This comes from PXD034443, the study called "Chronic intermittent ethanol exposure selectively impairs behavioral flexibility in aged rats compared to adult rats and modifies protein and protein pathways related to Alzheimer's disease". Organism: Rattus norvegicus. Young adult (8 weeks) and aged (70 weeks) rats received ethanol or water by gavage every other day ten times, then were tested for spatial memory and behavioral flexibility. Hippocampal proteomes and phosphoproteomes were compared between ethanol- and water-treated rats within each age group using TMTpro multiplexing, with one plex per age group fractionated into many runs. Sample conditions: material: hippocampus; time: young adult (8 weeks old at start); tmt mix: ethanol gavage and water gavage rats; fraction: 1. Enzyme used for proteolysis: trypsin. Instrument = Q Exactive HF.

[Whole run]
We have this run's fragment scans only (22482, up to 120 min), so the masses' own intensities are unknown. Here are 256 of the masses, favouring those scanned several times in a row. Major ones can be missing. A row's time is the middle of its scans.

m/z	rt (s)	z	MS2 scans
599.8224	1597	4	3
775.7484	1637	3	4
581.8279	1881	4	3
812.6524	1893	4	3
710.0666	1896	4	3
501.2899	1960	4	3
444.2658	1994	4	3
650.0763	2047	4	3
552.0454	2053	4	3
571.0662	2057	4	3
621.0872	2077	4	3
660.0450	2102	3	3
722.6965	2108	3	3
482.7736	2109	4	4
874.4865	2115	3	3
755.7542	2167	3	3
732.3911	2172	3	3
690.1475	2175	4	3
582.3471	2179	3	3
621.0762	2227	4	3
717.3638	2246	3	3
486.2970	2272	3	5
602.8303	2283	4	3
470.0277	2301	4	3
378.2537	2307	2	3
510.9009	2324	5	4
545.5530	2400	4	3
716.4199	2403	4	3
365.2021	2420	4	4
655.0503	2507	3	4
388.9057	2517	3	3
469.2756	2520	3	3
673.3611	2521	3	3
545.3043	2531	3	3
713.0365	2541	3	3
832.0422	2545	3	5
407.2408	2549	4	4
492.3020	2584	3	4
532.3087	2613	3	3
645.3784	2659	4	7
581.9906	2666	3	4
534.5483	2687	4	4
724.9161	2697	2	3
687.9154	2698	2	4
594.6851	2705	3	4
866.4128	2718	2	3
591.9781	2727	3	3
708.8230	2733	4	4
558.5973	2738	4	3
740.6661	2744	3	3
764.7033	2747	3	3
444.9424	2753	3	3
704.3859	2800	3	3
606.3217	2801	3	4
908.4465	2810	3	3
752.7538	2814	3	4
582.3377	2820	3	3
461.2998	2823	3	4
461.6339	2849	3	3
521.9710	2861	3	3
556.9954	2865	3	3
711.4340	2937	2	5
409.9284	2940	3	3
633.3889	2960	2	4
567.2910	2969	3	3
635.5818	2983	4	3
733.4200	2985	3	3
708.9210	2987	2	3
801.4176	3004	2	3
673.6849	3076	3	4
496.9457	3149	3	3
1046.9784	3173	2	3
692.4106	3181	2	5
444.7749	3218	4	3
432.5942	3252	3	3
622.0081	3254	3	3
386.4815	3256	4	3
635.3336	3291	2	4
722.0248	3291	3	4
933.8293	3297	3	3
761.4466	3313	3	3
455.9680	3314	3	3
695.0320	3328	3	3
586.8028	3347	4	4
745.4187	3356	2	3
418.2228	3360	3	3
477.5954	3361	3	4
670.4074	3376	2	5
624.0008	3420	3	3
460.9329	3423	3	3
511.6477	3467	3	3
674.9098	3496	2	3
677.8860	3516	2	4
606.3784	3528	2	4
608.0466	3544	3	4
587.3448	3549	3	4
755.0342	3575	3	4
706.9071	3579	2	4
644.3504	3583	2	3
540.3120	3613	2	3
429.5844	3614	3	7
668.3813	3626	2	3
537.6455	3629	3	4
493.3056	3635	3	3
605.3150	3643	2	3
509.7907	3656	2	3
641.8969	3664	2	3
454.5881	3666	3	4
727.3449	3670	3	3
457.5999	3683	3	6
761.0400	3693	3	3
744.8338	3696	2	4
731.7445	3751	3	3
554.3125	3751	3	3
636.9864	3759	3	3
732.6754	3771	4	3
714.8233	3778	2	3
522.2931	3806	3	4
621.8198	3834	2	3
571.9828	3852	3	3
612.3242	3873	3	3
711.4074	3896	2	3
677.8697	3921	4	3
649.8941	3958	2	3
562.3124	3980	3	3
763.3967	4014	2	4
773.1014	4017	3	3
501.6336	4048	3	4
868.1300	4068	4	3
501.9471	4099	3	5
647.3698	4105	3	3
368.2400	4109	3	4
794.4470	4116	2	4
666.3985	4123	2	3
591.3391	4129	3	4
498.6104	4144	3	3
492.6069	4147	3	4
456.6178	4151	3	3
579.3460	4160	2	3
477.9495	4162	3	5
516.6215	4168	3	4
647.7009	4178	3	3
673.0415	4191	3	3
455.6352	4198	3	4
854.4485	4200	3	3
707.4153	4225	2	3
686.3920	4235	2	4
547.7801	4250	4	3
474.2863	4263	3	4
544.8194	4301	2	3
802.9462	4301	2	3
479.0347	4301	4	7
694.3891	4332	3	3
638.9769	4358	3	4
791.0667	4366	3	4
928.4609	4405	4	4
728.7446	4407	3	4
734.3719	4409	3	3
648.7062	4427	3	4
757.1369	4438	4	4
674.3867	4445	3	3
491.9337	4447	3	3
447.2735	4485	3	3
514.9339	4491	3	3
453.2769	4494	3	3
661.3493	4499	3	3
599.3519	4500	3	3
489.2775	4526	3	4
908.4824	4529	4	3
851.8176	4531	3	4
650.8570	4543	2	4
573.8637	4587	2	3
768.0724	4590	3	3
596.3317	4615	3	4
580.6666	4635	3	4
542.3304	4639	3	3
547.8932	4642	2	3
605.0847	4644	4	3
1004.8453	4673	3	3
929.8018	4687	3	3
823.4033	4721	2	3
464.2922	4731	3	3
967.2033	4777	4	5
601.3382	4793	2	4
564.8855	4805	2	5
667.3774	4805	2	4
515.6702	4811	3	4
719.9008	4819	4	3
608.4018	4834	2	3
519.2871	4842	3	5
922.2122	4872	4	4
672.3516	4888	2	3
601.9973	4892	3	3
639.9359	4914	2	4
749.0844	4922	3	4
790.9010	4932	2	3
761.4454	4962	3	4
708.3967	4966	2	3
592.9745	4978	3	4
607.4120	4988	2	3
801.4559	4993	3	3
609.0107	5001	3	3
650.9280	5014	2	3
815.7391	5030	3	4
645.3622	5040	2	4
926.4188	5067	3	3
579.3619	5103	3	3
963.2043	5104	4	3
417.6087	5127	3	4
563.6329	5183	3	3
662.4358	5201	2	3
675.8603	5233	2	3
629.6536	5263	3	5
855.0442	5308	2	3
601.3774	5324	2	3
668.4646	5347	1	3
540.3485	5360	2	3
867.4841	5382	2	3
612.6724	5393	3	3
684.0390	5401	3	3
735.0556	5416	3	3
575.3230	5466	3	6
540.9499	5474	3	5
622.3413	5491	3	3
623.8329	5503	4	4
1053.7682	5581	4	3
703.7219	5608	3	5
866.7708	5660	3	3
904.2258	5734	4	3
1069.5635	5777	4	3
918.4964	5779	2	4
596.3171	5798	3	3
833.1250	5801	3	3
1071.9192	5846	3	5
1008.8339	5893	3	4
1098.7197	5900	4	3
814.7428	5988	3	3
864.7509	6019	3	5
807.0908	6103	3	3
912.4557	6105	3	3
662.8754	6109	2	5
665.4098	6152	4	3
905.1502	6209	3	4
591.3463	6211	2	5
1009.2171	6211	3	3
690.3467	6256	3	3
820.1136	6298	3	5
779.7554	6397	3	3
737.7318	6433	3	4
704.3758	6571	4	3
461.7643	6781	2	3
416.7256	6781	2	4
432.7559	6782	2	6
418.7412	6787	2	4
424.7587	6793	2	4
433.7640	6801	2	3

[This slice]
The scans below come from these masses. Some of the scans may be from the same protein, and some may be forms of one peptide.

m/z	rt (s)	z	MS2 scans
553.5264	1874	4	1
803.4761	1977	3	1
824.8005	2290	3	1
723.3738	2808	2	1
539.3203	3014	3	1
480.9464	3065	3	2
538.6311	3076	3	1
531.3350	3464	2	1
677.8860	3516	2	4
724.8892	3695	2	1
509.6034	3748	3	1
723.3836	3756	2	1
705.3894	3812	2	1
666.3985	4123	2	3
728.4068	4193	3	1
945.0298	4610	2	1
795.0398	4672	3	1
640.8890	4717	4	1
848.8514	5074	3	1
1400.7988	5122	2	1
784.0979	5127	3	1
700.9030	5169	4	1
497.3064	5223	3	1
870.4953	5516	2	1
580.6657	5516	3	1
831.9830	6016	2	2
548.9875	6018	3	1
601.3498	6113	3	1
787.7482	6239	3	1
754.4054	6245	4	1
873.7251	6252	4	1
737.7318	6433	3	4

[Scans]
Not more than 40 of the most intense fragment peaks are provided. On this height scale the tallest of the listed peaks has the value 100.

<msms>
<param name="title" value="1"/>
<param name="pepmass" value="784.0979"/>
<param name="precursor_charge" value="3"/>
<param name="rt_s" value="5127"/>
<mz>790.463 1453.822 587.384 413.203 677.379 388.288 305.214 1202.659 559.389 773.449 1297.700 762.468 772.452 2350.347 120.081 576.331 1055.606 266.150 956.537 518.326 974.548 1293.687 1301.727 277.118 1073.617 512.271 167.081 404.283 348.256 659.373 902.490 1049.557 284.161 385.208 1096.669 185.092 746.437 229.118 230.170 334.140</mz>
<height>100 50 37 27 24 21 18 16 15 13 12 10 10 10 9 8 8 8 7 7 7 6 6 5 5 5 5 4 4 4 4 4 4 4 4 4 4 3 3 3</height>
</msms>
Best hit: no reliable match

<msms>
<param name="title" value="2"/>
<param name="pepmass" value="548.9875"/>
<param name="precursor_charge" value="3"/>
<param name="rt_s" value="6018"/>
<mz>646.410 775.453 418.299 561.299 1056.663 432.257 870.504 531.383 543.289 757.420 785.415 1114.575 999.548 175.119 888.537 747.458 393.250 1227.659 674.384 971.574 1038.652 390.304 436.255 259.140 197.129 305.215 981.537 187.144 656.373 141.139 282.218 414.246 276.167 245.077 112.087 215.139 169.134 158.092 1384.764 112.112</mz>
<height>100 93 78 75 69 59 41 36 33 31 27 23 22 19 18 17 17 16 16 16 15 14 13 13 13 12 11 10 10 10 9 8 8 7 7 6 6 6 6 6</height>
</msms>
Best hit: [TMTpro]-LLDELT[Dehydrated]LEGVTR
Match confidence: 0.90
Other possibilities: n/a
Source protein: NAD-dependent protein deacetylase sirtuin-2 (Sirt2, Q5RJQ4)
Assignments:
112.087	imm(R-NH3)
158.092	y1-NH3
169.134	int. LT[Dehydrated]-CO
175.119	y1
197.129	int. LT[Dehydrated]
245.077	int. DE
259.140	y2-NH3
276.167	y2
305.215	whole tag
390.304	a1
414.246	y4-H2O
418.299	b1
432.257	y4
531.383	b2
543.289	y5-H2O
561.299	y5
646.410	b3
656.373	y6-H2O
674.384	y6
747.458	a4
757.420	y7
775.453	b4
870.504	y8
888.537	b5
971.574	b6
981.537	y9-H2O
999.548	y9
1114.575	y10
1227.659	y11

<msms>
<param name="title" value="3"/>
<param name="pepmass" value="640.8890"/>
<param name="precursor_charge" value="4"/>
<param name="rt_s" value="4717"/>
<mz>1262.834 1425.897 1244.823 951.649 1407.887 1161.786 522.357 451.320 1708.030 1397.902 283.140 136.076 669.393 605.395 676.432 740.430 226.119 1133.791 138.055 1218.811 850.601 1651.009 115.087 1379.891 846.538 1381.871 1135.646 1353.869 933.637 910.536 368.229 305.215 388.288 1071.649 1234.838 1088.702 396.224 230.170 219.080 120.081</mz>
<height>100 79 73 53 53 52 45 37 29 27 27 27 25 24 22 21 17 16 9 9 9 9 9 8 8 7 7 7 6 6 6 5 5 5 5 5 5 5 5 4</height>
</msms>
Best hit: [TMTpro]-K[TMTpro]LTPITYPQGLAM[Oxidation]AK[TMTpro]
Match confidence: 0.99
Other possibilities: n/a
Source protein: Ras-related C3 botulinum toxin substrate 1 (Rac1, Q6RUV5)
Assignments:
136.076	imm(Y)
219.080	int. AM[Oxidation]
226.119	int. PQ
283.140	int. PQG
305.215	whole tag
396.224	int. PQGL
451.320	y1
522.357	y2
605.395	y3-CH4SO
669.393	y3
676.432	y4-CH4SO
740.430	y4
846.538	y6-CH4SO
850.601	b2
910.536	y6
933.637	b3-H2O
951.649	b3
1071.649	y8-CH4SO
1133.791	a5
1135.646	y8
1161.786	b5
1234.838	a6
1244.823	b6-H2O
1262.834	b6
1397.902	a7
1407.887	b7-H2O
1425.897	b7
1651.009	b9
1708.030	b10

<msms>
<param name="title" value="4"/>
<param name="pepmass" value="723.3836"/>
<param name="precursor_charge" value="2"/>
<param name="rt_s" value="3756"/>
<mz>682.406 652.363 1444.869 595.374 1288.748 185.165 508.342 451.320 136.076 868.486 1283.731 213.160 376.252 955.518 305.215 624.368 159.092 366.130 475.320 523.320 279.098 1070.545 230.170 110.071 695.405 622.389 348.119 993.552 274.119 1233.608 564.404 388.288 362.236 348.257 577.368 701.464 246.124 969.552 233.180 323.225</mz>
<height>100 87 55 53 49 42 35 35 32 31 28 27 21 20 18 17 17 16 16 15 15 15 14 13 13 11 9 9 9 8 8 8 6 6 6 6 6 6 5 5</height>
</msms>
Best hit: LVYDSWSSGK[TMTpro]
Match confidence: 0.99
Other possibilities: n/a
Source protein: Ketimine reductase mu-crystallin (Crym, Q9QYU4)
Assignments:
136.076	imm(Y)
159.092	imm(W)
185.165	a2
213.160	b2
246.124	int. SW-CO
274.119	int. SW
279.098	int. YD
305.215	whole tag
348.119	int. YDS-H2O
366.130	int. YDS
451.320	y1
508.342	y2
577.368	y3-H2O
595.374	y3
682.406	y4
868.486	y5
955.518	y6
1070.545	y7
1233.608	y8

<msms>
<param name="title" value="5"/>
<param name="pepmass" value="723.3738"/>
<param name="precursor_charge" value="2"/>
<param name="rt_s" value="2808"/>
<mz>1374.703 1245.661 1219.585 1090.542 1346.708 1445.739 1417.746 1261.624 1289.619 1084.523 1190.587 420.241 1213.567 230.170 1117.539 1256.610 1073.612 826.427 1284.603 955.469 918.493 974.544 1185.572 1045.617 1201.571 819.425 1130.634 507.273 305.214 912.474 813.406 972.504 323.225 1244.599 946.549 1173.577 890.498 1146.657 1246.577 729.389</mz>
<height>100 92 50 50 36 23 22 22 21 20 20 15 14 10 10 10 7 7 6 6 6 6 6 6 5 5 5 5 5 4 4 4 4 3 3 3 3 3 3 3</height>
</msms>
Best hit: unidentified

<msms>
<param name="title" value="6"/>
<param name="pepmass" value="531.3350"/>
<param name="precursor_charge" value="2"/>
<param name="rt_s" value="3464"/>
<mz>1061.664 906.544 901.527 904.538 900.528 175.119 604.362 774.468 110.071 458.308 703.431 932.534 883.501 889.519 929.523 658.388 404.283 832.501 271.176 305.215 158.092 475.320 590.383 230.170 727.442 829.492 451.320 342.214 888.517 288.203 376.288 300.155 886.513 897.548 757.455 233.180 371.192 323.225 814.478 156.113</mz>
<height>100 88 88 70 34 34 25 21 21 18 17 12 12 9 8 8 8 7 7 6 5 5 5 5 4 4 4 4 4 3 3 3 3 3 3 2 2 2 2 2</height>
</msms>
Best hit: [TMTpro]-VAEVALR
Match confidence: 0.80
Other possibilities: [TMTpro]-VAEVAIR - 0.20
The sequence fits with Ile and with Leu.
Source protein: C2 calcium-dependent domain containing 2 (C2cd2, A6IQH6)
Assignments for the leading candidate:
158.092	y1-NH3
175.119	y1
271.176	y2-NH3
288.203	y2
300.155	int. AEV
305.215	whole tag
342.214	y3-NH3
371.192	int. AEVA
376.288	a1
404.283	b1
458.308	y4
475.320	b2
604.362	b3
658.388	y6
703.431	b4
774.468	b5
1061.664	p

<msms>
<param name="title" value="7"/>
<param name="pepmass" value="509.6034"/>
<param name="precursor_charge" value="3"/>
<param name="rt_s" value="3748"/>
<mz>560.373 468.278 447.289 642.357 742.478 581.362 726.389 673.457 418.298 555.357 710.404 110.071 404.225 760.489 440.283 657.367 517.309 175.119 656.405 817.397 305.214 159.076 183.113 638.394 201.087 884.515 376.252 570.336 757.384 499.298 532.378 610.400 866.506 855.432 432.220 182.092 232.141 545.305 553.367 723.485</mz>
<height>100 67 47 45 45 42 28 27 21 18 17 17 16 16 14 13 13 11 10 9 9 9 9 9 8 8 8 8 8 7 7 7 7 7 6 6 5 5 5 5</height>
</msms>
Best hit: [TMTpro]-YLEC[Carbamidomethyl]S[Dehydrated]ALTQR
Match confidence: 0.75
Other possibilities: another sequence or form - 0.25
Source protein: Ras-related C3 botulinum toxin substrate 1 (Rac1, Q6RUV5), if the peptide is right
Assignments:
175.119	y1
305.214	whole tag
404.225	y3
440.283	a1
468.278	b1
499.298	y4-H2O
517.309	y4
553.367	a2
570.336	y5-H2O
581.362	b2
657.367	y6
710.404	b3
817.397	y7

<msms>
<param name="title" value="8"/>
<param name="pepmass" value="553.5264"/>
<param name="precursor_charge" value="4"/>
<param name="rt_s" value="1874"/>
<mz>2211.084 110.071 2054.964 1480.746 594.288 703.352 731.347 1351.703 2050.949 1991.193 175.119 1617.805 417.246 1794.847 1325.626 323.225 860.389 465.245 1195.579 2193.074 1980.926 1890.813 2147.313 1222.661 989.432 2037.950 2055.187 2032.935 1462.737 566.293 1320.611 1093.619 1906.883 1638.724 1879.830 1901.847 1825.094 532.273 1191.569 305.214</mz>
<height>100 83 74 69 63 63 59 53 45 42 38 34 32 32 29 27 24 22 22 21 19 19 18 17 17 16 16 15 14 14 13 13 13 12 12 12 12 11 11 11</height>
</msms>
Best hit: [TMTpro]-C[Carbamidomethyl]EHEEEK[TMTpro]EDLER
Match confidence: 0.99
Other possibilities: n/a
Source protein: Rab3 GTPase-activating protein catalytic subunit (Rab3gap1, F1LP59)
Assignments:
110.071	imm(H)
175.119	y1
305.214	whole tag
417.246	y3
465.245	b1
532.273	y4
566.293	a2
594.288	b2
703.352	a3
731.347	b3
860.389	b4
989.432	b5
1093.619	y6
1222.661	y7
1351.703	y8
1462.737	y9-H2O
1480.746	y9
1617.805	y10
1794.847	b9
2211.084	p

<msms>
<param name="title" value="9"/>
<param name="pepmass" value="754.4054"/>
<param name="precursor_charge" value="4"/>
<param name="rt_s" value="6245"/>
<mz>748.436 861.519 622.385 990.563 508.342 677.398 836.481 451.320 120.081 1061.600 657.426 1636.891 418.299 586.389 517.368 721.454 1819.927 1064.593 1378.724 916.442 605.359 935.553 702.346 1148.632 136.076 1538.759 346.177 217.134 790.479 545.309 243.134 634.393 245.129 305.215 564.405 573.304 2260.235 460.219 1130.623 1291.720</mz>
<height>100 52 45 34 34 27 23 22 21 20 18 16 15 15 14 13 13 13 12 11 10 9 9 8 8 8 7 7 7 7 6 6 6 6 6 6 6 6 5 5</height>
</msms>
Best hit: [TMTpro]-IVC[Carbamidomethyl]AIEASETPFTGGIEVDVNGK[TMTpro]
Match confidence: 0.99
Other possibilities: n/a
Source protein: Plexin-B2 (Plxnb2, A6K7K6)
Assignments:
120.081	imm(F)
217.134	int. PF-CO
243.134	int. IE
245.129	int. PF
305.215	whole tag
346.177	int. TPF
418.299	b1
451.320	y1
460.219	int. PFTGG
508.342	y2
517.368	b2
573.304	int. PFTGGI
605.359	y3-NH3
622.385	y3
677.398	b3
721.454	y4
748.436	b4
836.481	y5
861.519	b5
935.553	y6
990.563	b6
1061.600	b7
1064.593	y7
1130.623	b8-H2O
1148.632	b8
1291.720	y10
1378.724	b10
1636.891	y13
1819.927	b15-H2O

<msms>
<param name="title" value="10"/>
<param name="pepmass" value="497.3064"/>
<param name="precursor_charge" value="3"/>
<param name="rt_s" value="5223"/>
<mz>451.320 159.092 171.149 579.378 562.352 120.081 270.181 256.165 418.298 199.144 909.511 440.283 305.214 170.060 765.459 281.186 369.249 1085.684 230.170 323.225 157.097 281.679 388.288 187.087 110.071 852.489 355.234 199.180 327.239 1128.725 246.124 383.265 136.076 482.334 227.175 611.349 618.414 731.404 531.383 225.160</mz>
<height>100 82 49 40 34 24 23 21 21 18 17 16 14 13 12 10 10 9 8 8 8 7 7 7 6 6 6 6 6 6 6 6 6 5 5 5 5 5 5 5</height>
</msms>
Best hit: VVGVLLGSWQK[TMTpro]
Match confidence: 0.99
Other possibilities: n/a
Source protein: Proteasome 26S subunit, non-ATPase 7 (Psmd7, D4AEH3)
Assignments:
157.097	int. VG
159.092	imm(W)
171.149	a2
199.144	b2
199.180	int. LL-CO
227.175	int. LL
256.165	b3
270.181	int. GVL
281.679	y2-NH3^2
305.214	whole tag
327.239	a4
355.234	b4
369.249	int. VGVL
383.265	int. GVLL
451.320	y1
562.352	y2-NH3
579.378	y2
765.459	y3
852.489	y4
909.511	y5

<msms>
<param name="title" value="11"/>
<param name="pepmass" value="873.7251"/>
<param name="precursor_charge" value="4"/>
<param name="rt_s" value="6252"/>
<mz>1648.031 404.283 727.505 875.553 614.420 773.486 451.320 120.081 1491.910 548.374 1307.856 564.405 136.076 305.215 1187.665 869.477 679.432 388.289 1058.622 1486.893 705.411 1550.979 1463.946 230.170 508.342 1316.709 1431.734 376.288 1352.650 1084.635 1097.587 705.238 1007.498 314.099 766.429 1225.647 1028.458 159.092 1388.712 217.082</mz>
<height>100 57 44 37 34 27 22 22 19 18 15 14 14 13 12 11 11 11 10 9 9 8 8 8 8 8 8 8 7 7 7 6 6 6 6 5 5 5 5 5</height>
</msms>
Best hit: [TMTpro]-VPLLFS[Phospho]DEEDSEVPSGVK[TMTpro]PVDLK[TMTpro]
Match confidence: 0.99
Other possibilities: n/a
Source protein: WASH complex subunit 2 (Washc2, Q80X08)
Assignments:
120.081	imm(F)
217.082	int. SE
305.215	whole tag
376.288	a1
404.283	b1
451.320	y1
564.405	y2
614.420	b3
679.432	y3
727.505	b4
773.486	int. PSGVK[TMTpro]
875.553	y5
1058.622	b7-H3PO4
1187.665	b8-H3PO4
1307.856	y6
1316.709	b9-H3PO4
1431.734	b10-H3PO4
1463.946	y8
1550.979	y9
1648.031	y10

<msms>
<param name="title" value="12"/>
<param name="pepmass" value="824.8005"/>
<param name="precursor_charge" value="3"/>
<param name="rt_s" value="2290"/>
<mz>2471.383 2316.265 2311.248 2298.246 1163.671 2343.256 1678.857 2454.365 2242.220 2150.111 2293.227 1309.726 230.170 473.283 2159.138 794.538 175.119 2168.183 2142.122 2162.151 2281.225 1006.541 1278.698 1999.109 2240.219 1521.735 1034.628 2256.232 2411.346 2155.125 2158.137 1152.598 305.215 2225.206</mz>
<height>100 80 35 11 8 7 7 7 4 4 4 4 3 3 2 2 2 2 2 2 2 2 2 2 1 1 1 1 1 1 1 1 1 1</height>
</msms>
Best hit: [TMTpro]-GK[TMTpro]PSSEDEK[TMTpro]EAGGLR
Match confidence: 0.90
Other possibilities: n/a
Source protein: Zinc transporter SLC39A7 (Slc39a7, Q6MGB4)
Assignments:
175.119	y1
305.215	whole tag
473.283	y5
794.538	b2
1034.628	y7
1163.671	y8
1278.698	y9
1309.726	b7
1678.857	y13
2168.183	b13-NH3

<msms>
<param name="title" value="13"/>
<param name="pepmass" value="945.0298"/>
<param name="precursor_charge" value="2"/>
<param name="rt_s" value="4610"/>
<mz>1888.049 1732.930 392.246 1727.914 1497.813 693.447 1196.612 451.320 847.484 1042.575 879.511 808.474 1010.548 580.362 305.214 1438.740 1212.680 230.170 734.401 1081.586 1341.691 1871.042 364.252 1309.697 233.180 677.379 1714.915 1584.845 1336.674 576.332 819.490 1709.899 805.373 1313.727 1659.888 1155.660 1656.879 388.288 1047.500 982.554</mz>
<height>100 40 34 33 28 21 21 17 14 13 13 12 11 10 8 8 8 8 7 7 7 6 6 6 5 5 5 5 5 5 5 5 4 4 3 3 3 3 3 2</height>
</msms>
Best hit: [TMTpro]-SPSTGLYAN[Deamidated]LEK[TMTpro]
Match confidence: 0.99
Other possibilities: n/a
Source protein: NAD-dependent protein deacetylase sirtuin-2 (Sirt2, Q5RJQ4)
Assignments:
305.214	whole tag
364.252	a1
392.246	b1
451.320	y1
576.332	b3
580.362	y2
677.379	b4
693.447	y3
734.401	b5
808.474	y4
819.490	a6
847.484	b6
879.511	y5
982.554	a7
1010.548	b7
1042.575	y6
1081.586	b8
1155.660	y7
1196.612	b9
1212.680	y8
1309.697	b10
1313.727	y9
1438.740	b11
1497.813	y11

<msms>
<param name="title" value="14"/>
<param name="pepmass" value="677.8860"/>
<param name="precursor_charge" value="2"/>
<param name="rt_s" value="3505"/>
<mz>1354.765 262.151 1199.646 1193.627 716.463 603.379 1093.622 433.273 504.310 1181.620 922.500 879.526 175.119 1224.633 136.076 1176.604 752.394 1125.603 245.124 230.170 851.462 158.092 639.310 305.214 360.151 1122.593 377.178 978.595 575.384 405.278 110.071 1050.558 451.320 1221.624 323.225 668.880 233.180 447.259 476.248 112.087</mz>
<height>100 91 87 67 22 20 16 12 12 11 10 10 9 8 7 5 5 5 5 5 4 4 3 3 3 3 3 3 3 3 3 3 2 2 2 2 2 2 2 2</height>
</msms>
Best hit: [TMTpro]-QAVLYVDSR
Match confidence: 0.99
Other possibilities: n/a
Source protein: Ketimine reductase mu-crystallin (Crym, Q9QYU4)
Assignments:
112.087	imm(R-NH3)
136.076	imm(Y)
158.092	y1-NH3
175.119	y1
245.124	y2-NH3
262.151	y2
305.214	whole tag
360.151	y3-NH3
377.178	y3
405.278	a1
433.273	b1
447.259	int. AVLY
476.248	y4
504.310	b2
575.384	a3
603.379	b3
639.310	y5
668.880	p-H2O^2
716.463	b4
752.394	y6
851.462	y7
879.526	b5
922.500	y8
978.595	b6
1093.622	b7
1354.765	p

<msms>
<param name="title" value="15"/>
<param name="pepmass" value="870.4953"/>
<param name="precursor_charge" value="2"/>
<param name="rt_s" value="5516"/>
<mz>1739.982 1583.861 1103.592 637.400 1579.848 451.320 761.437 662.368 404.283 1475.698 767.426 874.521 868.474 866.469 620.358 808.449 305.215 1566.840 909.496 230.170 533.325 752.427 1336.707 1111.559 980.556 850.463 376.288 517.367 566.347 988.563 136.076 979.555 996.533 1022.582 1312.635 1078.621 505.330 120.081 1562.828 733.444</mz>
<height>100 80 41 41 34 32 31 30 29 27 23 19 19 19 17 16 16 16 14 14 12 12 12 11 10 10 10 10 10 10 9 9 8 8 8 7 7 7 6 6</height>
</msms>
Best hit: [TMTpro]-VEEVLNDWK[TMTpro]
Match confidence: 0.99
Other possibilities: n/a
Source protein: Rab3 GTPase-activating protein catalytic subunit (Rab3gap1, F1LP59)
Assignments:
305.215	whole tag
376.288	a1
404.283	b1
451.320	y1
505.330	a2
533.325	b2
637.400	y2
662.368	b3
733.444	a4
752.427	y3
761.437	b4
866.469	y4
874.521	b5
979.555	y5
980.556	y5 isotope
988.563	b6
1078.621	y6
1103.592	b7
1336.707	y8
1739.982	p

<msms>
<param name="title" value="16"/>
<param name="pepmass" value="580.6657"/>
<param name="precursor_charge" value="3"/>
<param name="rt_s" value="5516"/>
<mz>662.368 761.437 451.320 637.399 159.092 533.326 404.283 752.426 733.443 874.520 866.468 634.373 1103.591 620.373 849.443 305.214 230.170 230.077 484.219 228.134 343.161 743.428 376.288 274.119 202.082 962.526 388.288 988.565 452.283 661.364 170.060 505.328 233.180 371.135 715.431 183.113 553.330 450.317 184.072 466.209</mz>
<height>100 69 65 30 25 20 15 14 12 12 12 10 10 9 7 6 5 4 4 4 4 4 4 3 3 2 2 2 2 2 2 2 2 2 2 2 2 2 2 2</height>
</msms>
The same neutral mass as scan 15, at another charge and at about the same time. Recurring here: scan 15's b4, b5, b6, b7, y1, y2, y3 and y4.
Best hit: [TMTpro]-VEEVLNDWK[TMTpro]
Match confidence: 0.99
Other possibilities: n/a
Source protein: Rab3 GTPase-activating protein catalytic subunit (Rab3gap1, F1LP59)
Assignments:
159.092	imm(W)
202.082	int. ND-CO
228.134	int. LN
230.077	int. ND
305.214	whole tag
343.161	int. LND
376.288	a1
404.283	b1
451.320	y1
505.328	a2
533.326	b2
620.373	y2-NH3
634.373	a3
637.399	y2
662.368	b3
733.443	a4
743.428	b4-H2O
752.426	y3
761.437	b4
849.443	y4-NH3
866.468	y4
874.520	b5
962.526	y5-NH3
988.565	b6
1103.591	b7

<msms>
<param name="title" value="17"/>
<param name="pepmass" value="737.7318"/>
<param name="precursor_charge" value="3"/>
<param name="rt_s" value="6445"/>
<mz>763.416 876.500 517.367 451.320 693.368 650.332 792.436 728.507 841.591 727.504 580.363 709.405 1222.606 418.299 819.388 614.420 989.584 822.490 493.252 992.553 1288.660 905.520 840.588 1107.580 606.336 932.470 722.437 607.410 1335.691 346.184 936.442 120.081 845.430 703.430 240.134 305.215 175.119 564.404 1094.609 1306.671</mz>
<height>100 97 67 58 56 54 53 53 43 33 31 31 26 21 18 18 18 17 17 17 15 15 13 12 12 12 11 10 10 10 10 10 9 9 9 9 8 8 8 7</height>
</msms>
Best hit: [TMTpro]-ETDLLLDDSLVSLFGNR
Match confidence: 0.99
Other possibilities: n/a
Source protein: Peroxiredoxin-5, mitochondrial (Prdx5, Q9R063)
Assignments:
120.081	imm(F)
175.119	y1
305.215	whole tag
346.184	y3
493.252	y4
606.336	y5
650.332	b3
693.368	y6
763.416	b4
792.436	y7
876.500	b5
905.520	y8
989.584	b6
992.553	y9
1107.580	y10
1222.606	y11
1288.660	b9-H2O
1306.671	b9
1335.691	y12

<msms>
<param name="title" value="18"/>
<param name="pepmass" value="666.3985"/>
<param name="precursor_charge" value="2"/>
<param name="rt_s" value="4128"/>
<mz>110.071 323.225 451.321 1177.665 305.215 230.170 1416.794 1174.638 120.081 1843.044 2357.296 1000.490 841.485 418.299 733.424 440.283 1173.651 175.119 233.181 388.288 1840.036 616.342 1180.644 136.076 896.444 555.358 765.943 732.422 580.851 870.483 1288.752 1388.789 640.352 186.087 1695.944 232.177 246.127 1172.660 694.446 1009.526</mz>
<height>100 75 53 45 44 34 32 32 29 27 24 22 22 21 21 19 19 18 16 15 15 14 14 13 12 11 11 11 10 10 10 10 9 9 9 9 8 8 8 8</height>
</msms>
Best hit: [TMTpro]-VSM[Oxidation]IHRLR
Match confidence: 0.55
Other possibilities: another sequence or form - 0.45
Source protein: Target of rapamycin complex 2 subunit MAPKAP1 (Mapkap1, Q6AYF1), if the peptide is right
Assignments:
110.071	imm(H)
175.119	y1
305.215	whole tag
694.446	y5
733.424	b4-H2O
841.485	y6
870.483	b5-H2O

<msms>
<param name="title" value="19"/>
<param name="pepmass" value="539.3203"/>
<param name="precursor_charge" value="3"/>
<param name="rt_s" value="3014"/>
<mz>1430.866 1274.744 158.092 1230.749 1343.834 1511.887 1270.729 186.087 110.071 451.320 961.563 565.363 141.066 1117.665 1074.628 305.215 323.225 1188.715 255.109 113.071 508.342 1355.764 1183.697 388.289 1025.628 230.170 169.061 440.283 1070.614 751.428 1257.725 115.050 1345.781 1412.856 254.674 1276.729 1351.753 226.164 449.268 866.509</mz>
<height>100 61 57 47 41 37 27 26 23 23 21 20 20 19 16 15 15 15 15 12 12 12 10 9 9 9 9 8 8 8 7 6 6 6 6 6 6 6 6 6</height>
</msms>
Best hit: NASLIRPLGEGGK[TMTpro]
Match confidence: 0.99
Other possibilities: n/a
Source protein: Conserved oligomeric Golgi complex subunit 5 (Cog5, A0A8I6G993)
Assignments:
115.050	int. GG
158.092	a2
169.061	b2-NH3
186.087	b2
226.164	y1^2
254.674	y2^2
255.109	b3-H2O
305.215	whole tag
451.320	y1
508.342	y2
565.363	y3
751.428	y5
961.563	y7
1117.665	y8
1230.749	y9
1343.834	y10
1412.856	y11-H2O
1430.866	y11

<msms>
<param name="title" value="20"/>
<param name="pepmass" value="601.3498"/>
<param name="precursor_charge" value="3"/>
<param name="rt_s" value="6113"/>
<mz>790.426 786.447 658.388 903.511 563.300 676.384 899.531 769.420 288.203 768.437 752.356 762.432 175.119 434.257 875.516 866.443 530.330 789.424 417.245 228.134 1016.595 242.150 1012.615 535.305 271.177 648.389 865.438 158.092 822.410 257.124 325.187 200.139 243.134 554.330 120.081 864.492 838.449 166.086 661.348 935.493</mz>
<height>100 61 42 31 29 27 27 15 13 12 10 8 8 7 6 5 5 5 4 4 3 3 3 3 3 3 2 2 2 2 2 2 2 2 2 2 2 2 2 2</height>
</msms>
Best hit: [TMTpro]-EELNIIQGALELR
Match confidence: 0.99
Other possibilities: n/a
Source protein: Metal transporter (Cnnm1, A0A8I6G7K3)
Assignments:
158.092	y1-NH3
175.119	y1
200.139	int. LN-CO
228.134	int. LN
242.150	int. IQ
243.134	int. EL
257.124	int. QGA
271.177	y2-NH3
288.203	y2
417.245	y3
434.257	b1
530.330	y4
535.305	a2
563.300	b2
648.389	a3
658.388	y6
676.384	b3
762.432	a4
768.437	y7-H2O
769.420	y7-NH3
786.447	y7
790.426	b4
875.516	a5
899.531	y8
903.511	b5
1012.615	y9
1016.595	b6

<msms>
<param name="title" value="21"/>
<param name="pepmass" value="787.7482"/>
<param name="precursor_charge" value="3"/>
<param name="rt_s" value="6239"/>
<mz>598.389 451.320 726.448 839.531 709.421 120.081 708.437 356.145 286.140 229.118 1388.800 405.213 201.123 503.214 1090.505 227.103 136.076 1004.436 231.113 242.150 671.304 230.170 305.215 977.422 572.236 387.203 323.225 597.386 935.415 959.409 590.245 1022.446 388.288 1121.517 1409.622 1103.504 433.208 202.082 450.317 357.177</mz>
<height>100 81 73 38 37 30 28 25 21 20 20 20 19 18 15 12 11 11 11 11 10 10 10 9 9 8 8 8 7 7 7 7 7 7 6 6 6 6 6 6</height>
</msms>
Best hit: LDGFPEEFSVSSNIIQFK[TMTpro]
Match confidence: 0.99
Other possibilities: n/a
Source protein: Potassium channel tetramerization domain containing 4 (Kctd4, D3ZXL9)
Assignments:
120.081	imm(F)
201.123	a2
202.082	int. SN
227.103	int. PE
229.118	b2
242.150	int. IQ
286.140	b3
305.215	whole tag
356.145	int. PEE
405.213	a4
433.208	b4
451.320	y1
503.214	int. FPEE
590.245	int. PEEFS
598.389	y2
708.437	y3-H2O
709.421	y3-NH3
726.448	y3
839.531	y4
935.415	b8
1004.436	b9-H2O
1022.446	b9
1103.504	b10-H2O
1121.517	b10
1409.622	b13

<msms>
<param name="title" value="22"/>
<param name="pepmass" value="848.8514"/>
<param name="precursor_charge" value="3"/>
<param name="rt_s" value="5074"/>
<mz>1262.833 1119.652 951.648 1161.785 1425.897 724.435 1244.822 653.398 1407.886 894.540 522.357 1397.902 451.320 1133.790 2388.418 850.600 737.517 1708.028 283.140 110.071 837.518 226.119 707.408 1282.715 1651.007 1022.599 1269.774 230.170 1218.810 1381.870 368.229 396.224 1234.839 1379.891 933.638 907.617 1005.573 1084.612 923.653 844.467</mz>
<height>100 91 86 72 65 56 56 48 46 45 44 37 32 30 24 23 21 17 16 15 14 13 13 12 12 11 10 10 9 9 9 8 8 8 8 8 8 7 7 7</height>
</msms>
Against scan 3, the neutral mass is about 15.99 Da lighter. Recurring here: scan 3's b3, b5, b6, b7, b9, b10, y1 and y2. Moved by the same mass: that scan's y3 to 653.398, y4 to 724.435, y6 to 894.540, y8 to 1119.652.
Best hit: [TMTpro]-K[TMTpro]LTPITYPQGLAMAK[TMTpro]
Match confidence: 0.99
Other possibilities: n/a
Source protein: Ras-related C3 botulinum toxin substrate 1 (Rac1, Q6RUV5)
Assignments:
226.119	int. PQ
283.140	int. PQG
396.224	int. PQGL
451.320	y1
522.357	y2
653.398	y3
707.408	y4-NH3
724.435	y4
737.517	b1
837.518	y5
850.600	b2
894.540	y6
923.653	a3
933.638	b3-H2O
951.648	b3
1005.573	y7-NH3
1022.599	y7
1119.652	y8
1133.790	a5
1161.785	b5
1234.839	a6
1244.822	b6-H2O
1262.833	b6
1282.715	y9
1397.902	a7
1407.886	b7-H2O
1425.897	b7
1651.007	b9
1708.028	b10

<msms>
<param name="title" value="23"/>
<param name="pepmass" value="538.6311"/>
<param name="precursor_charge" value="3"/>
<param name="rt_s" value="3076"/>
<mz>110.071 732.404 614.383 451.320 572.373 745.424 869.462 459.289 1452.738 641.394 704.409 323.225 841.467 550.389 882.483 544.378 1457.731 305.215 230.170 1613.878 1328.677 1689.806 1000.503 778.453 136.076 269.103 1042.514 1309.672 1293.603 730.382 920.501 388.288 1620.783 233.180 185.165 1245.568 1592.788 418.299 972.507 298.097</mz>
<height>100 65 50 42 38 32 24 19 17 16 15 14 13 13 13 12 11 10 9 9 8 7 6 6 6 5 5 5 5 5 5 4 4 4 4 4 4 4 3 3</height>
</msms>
Best hit: [TMTpro]-PGLC[Carbamidomethyl]HMYK[TMTpro]
Match confidence: 0.90
Other possibilities: n/a
Assignments:
110.071	imm(H)
136.076	imm(Y)
298.097	int. C[Carbamidomethyl]H
305.215	whole tag
451.320	y1
459.289	b2
544.378	a3
572.373	b3
614.383	y2
704.409	a4
732.404	b4
745.424	y3
841.467	a5
869.462	b5
882.483	y4
972.507	a6
1000.503	b6
1042.514	y5
1613.878	p

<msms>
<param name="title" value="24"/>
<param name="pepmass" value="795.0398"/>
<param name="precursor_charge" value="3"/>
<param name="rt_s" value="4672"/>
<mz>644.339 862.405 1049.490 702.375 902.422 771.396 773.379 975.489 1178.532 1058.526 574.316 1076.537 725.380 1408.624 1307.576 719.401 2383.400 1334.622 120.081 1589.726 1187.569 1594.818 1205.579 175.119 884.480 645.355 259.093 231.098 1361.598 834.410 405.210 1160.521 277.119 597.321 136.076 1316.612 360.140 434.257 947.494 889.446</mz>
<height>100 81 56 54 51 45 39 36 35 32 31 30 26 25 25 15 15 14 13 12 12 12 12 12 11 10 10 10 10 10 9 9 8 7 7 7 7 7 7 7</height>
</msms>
Best hit: none found

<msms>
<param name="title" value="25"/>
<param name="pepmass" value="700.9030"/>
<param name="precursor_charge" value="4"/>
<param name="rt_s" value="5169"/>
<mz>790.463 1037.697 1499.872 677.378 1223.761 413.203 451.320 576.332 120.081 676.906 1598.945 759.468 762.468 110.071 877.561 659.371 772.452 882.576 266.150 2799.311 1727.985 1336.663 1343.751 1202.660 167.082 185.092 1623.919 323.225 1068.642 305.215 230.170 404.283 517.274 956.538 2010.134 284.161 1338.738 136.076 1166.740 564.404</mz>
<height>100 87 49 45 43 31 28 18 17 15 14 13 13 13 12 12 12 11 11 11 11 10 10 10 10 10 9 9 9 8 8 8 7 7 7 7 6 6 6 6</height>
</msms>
Best hit: [TMTpro]-VGDTIPSVEVFEGEPGK[TMTpro]K[TMTpro]
Match confidence: 0.99
Other possibilities: n/a
Source protein: Peroxiredoxin-5, mitochondrial (Prdx5, Q9R063)
Assignments:
120.081	imm(F)
167.082	int. PS-H2O
185.092	int. PS
266.150	int. PSV-H2O
284.161	int. PSV
305.215	whole tag
404.283	b1
413.203	int. PSVE
451.320	y1
576.332	b3
659.371	b4-H2O
676.906	y7^2
677.378	b4
762.468	a5
772.452	b5-H2O
790.463	b5
956.538	b7-H2O
1037.697	y4
1166.740	y5
1202.660	b9
1223.761	y6
1499.872	y8
1598.945	y9
1727.985	y10

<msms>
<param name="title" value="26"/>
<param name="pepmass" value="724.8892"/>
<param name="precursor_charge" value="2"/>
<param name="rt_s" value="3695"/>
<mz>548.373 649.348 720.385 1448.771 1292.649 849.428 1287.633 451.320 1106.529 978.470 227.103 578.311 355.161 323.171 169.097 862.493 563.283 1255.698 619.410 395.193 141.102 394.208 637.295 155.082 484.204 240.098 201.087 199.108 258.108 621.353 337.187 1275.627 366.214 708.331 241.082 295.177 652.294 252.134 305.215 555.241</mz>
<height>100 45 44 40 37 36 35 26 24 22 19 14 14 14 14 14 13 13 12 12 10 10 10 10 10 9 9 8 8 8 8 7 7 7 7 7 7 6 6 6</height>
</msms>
Best hit: [TMTpro]-QEISTFYTR
Match confidence: 0.60
Other possibilities: another sequence or form - 0.40
Source protein: Metal transporter (Cnnm1, A0A8I6G7K3), if the peptide is right
Assignments:
305.215	whole tag
1448.771	p

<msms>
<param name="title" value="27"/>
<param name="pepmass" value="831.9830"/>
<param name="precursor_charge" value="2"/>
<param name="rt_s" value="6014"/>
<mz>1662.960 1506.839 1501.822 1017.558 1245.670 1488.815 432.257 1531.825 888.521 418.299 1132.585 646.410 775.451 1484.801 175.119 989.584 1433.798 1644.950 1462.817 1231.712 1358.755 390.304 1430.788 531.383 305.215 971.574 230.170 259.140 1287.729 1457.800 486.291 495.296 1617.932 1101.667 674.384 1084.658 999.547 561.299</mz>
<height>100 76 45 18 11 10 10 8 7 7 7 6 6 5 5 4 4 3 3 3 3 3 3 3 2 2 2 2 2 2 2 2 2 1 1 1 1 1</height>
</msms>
Against scan 2, the neutral mass is about 18.01 Da heavier. The peaks in common include that scan's b1, b2, b3, b4, y1, y4, y5 and y6. Moved by the same mass: that scan's b6 to 989.584, y9 to 1017.558, y10 to 1132.585, y11 to 1245.670.
Best hit: [TMTpro]-LLDELTLEGVTR
Match confidence: 0.99
Other possibilities: n/a
Source protein: NAD-dependent protein deacetylase sirtuin-2 (Sirt2, Q5RJQ4)
Assignments:
175.119	y1
259.140	y2-NH3
305.215	whole tag
390.304	a1
418.299	b1
432.257	y4
531.383	b2
561.299	y5
646.410	b3
674.384	y6
775.451	b4
971.574	b6-H2O
989.584	b6
999.547	y9-H2O
1017.558	y9
1084.658	b7-H2O
1132.585	y10
1231.712	b8
1245.670	y11
1662.960	p

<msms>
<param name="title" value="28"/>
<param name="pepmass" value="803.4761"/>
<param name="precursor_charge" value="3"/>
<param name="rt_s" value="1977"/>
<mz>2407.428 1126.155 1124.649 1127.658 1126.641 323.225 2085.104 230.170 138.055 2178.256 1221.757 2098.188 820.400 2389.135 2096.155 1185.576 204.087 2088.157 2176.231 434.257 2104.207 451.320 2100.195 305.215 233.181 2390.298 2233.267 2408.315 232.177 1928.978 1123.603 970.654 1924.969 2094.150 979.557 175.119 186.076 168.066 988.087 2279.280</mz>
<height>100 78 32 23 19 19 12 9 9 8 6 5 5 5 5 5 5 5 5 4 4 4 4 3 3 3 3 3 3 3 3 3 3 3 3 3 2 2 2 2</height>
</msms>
Best hit: [TMTpro]-EGQEK[TMTpro]EESK[TMTpro]K[TMTpro]
Match confidence: 0.90
Other possibilities: n/a
Source protein: Proteasome 26S subunit, non-ATPase 7 (Psmd7, D4AEH3)
Assignments:
305.215	whole tag
434.257	b1
451.320	y1
970.654	y3
979.557	b9^2
988.087	y9^2

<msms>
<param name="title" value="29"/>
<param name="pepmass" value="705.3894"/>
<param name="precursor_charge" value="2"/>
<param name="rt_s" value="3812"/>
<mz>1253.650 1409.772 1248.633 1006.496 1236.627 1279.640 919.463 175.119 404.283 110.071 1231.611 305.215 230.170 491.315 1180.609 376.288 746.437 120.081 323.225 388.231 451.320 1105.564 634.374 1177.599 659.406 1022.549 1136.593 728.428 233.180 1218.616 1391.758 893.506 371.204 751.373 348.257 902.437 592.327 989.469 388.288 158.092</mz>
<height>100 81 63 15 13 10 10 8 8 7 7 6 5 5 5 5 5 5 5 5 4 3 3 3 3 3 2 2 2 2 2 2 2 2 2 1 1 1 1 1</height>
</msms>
Best hit: [TMTpro]-VSPASFENVR
Match confidence: 0.99
Other possibilities: n/a
Source protein: Ras-related C3 botulinum toxin substrate 1 (Rac1, Q6RUV5)
Assignments:
120.081	imm(F)
158.092	y1-NH3
175.119	y1
305.215	whole tag
371.204	y3-NH3
376.288	a1
388.231	y3
404.283	b1
491.315	b2
659.406	b4
728.428	b5-H2O
746.437	b5
751.373	y6
893.506	b6
902.437	y8-NH3
919.463	y8
989.469	y9-NH3
1006.496	y9
1022.549	b7
1136.593	b8
1409.772	p

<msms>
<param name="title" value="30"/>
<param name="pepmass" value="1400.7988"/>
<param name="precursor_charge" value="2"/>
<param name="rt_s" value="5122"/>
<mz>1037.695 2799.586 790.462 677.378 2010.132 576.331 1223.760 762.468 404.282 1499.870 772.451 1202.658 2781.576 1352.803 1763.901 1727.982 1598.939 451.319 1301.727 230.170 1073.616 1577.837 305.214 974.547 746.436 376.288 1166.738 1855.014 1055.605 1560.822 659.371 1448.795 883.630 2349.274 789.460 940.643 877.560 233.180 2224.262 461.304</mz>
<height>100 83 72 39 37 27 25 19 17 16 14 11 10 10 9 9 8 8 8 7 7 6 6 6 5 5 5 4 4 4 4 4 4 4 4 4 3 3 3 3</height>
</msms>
Same neutral mass as scan 25, at another charge. Recurring here: that scan's b9, y1, y4, y5, y6, y8, y9 and y10.
Best hit: [TMTpro]-VGDTIPSVEVFEGEPGK[TMTpro]K[TMTpro]
Match confidence: 0.99
Other possibilities: n/a
Source protein: Peroxiredoxin-5, mitochondrial (Prdx5, Q9R063)
Assignments:
305.214	whole tag
376.288	a1
404.282	b1
451.319	y1
461.304	b2
576.331	b3
659.371	b4-H2O
677.378	b4
762.468	a5
772.451	b5-H2O
790.462	b5
940.643	y3
974.547	b7
1037.695	y4
1055.605	b8-H2O
1073.616	b8
1166.738	y5
1202.658	b9
1223.760	y6
1301.727	b10
1352.803	y7
1448.795	b11
1499.870	y8
1577.837	b12
1598.939	y9
1727.982	y10
1763.901	b14

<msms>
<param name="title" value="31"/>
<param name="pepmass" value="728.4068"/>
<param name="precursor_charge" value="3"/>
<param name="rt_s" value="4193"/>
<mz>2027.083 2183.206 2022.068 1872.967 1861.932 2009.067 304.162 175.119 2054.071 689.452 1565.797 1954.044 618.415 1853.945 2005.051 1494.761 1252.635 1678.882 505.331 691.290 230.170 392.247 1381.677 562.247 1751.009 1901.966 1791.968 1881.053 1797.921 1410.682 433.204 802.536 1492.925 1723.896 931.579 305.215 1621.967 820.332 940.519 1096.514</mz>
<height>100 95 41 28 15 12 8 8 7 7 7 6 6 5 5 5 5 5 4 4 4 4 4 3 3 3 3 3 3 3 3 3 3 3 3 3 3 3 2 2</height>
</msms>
Best hit: [TMTpro]-SLLALEK[TMTpro]EEEEER
Match confidence: 0.99
Other possibilities: n/a
Source protein: Disheveled-associated activator of morphogenesis 1 (Daam1, A0A8I6GM04)
Assignments:
175.119	y1
304.162	y2
305.215	whole tag
392.247	b1
433.204	y3
505.331	b2
562.247	y4
618.415	b3
689.452	b4
691.290	y5
802.536	b5
820.332	y6
931.579	b6
1252.635	y7
1381.677	y8
1492.925	b8
1494.761	y9
1565.797	y10
1621.967	b9
1678.882	y11
1751.009	b10
1791.968	y12
2183.206	p

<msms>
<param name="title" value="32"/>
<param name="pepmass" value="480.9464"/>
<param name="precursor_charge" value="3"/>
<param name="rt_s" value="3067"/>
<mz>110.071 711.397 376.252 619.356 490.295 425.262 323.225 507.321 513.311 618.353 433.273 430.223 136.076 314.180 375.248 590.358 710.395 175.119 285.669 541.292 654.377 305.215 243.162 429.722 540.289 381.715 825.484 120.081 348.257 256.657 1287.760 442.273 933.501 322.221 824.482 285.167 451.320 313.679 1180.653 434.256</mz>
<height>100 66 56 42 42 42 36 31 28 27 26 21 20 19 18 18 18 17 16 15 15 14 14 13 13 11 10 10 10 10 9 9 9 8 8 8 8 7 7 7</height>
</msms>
Best hit: [TMTpro]-AGGQLGLDHLR
Match confidence: 0.99
Other possibilities: n/a
Source protein: Rab3 GTPase-activating protein catalytic subunit (Rab3gap1, F1LP59)
Assignments:
110.071	imm(H)
175.119	y1
305.215	whole tag
348.257	a1
376.252	b1
425.262	y3
433.273	b2
490.295	b3
540.289	y4
590.358	a4
618.353	b4
710.395	y6

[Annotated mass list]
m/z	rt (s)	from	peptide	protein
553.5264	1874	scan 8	[TMTpro]-C[Carbamidomethyl]EHEEEK[TMTpro]EDLER	Rab3gap1
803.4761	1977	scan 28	[TMTpro]-EGQEK[TMTpro]EESK[TMTpro]K[TMTpro]	Psmd7
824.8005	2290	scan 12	[TMTpro]-GK[TMTpro]PSSEDEK[TMTpro]EAGGLR	Slc39a7
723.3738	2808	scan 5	unknown	-
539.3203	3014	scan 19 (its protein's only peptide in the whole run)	NASLIRPLGEGGK[TMTpro]	Cog5 (rests on one peptide)
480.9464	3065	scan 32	[TMTpro]-AGGQLGLDHLR	Rab3gap1
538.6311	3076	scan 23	[TMTpro]-PGLC[Carbamidomethyl]HMYK[TMTpro]	-
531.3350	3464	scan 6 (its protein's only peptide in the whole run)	[TMTpro]-VAEVALR (I or L uncertain)	C2cd2 (rests on one peptide)
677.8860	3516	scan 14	[TMTpro]-QAVLYVDSR	Crym
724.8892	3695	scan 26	[TMTpro]-QEISTFYTR (uncertain)	Cnnm1, if the peptide is right
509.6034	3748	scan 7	[TMTpro]-YLEC[Carbamidomethyl]S[Dehydrated]ALTQR (uncertain)	Rac1, if the peptide is right
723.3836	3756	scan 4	LVYDSWSSGK[TMTpro]	Crym
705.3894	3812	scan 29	[TMTpro]-VSPASFENVR	Rac1
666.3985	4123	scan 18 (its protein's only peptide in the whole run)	[TMTpro]-VSM[Oxidation]IHRLR (uncertain)	Mapkap1, if the peptide is right (rests on one peptide)
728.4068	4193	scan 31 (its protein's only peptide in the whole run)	[TMTpro]-SLLALEK[TMTpro]EEEEER	Daam1 (rests on one peptide)
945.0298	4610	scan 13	[TMTpro]-SPSTGLYAN[Deamidated]LEK[TMTpro]	Sirt2
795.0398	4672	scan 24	unknown	-
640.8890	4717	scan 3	[TMTpro]-K[TMTpro]LTPITYPQGLAM[Oxidation]AK[TMTpro]	Rac1
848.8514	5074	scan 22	[TMTpro]-K[TMTpro]LTPITYPQGLAMAK[TMTpro]	Rac1
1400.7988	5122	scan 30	[TMTpro]-VGDTIPSVEVFEGEPGK[TMTpro]K[TMTpro]	Prdx5
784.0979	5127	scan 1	unknown	-
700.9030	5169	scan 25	[TMTpro]-VGDTIPSVEVFEGEPGK[TMTpro]K[TMTpro]	Prdx5
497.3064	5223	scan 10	VVGVLLGSWQK[TMTpro]	Psmd7
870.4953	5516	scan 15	[TMTpro]-VEEVLNDWK[TMTpro]	Rab3gap1
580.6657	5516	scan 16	[TMTpro]-VEEVLNDWK[TMTpro]	Rab3gap1
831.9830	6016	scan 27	[TMTpro]-LLDELTLEGVTR	Sirt2
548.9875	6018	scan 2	[TMTpro]-LLDELT[Dehydrated]LEGVTR	Sirt2
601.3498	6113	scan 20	[TMTpro]-EELNIIQGALELR	Cnnm1
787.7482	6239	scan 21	LDGFPEEFSVSSNIIQFK[TMTpro]	Kctd4
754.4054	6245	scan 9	[TMTpro]-IVC[Carbamidomethyl]AIEASETPFTGGIEVDVNGK[TMTpro]	Plxnb2
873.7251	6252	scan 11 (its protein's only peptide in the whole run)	[TMTpro]-VPLLFS[Phospho]DEEDSEVPSGVK[TMTpro]PVDLK[TMTpro]	Washc2 (rests on one peptide)
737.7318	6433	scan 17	[TMTpro]-ETDLLLDDSLVSLFGNR	Prdx5

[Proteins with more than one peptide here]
- Scans 2, 13 and 27: 2 peptides of NAD-dependent protein deacetylase sirtuin-2 (Sirt2, Q5RJQ4). These scans cover residues 21-32 and 61-72 of its 350 residues.
- Scans 3, 22 and 29: 2 peptides of Ras-related C3 botulinum toxin substrate 1 (Rac1, Q6RUV5). These scans cover residues 85-94 and 133-147 of its 192 residues. Scan 7 may belong here too.
- Scans 4 and 14: 2 peptides of Ketimine reductase mu-crystallin (Crym, Q9QYU4). These scans cover residues 242-250 and 304-313 of its 313 residues.
- Scans 8, 15, 16 and 32: 3 peptides of Rab3 GTPase-activating protein catalytic subunit (Rab3gap1, F1LP59). These scans cover residues 56-64, 578-588 and 884-895 of its 1014 residues.
- Scans 10 and 28: 2 peptides of Proteasome 26S subunit, non-ATPase 7 (Psmd7, D4AEH3). These scans cover residues 35-45 and 295-304 of its 326 residues.
- Scans 17, 25 and 30: 2 peptides of Peroxiredoxin-5, mitochondrial (Prdx5, Q9R063). These scans cover residues 57-74 and 159-175 of its 213 residues.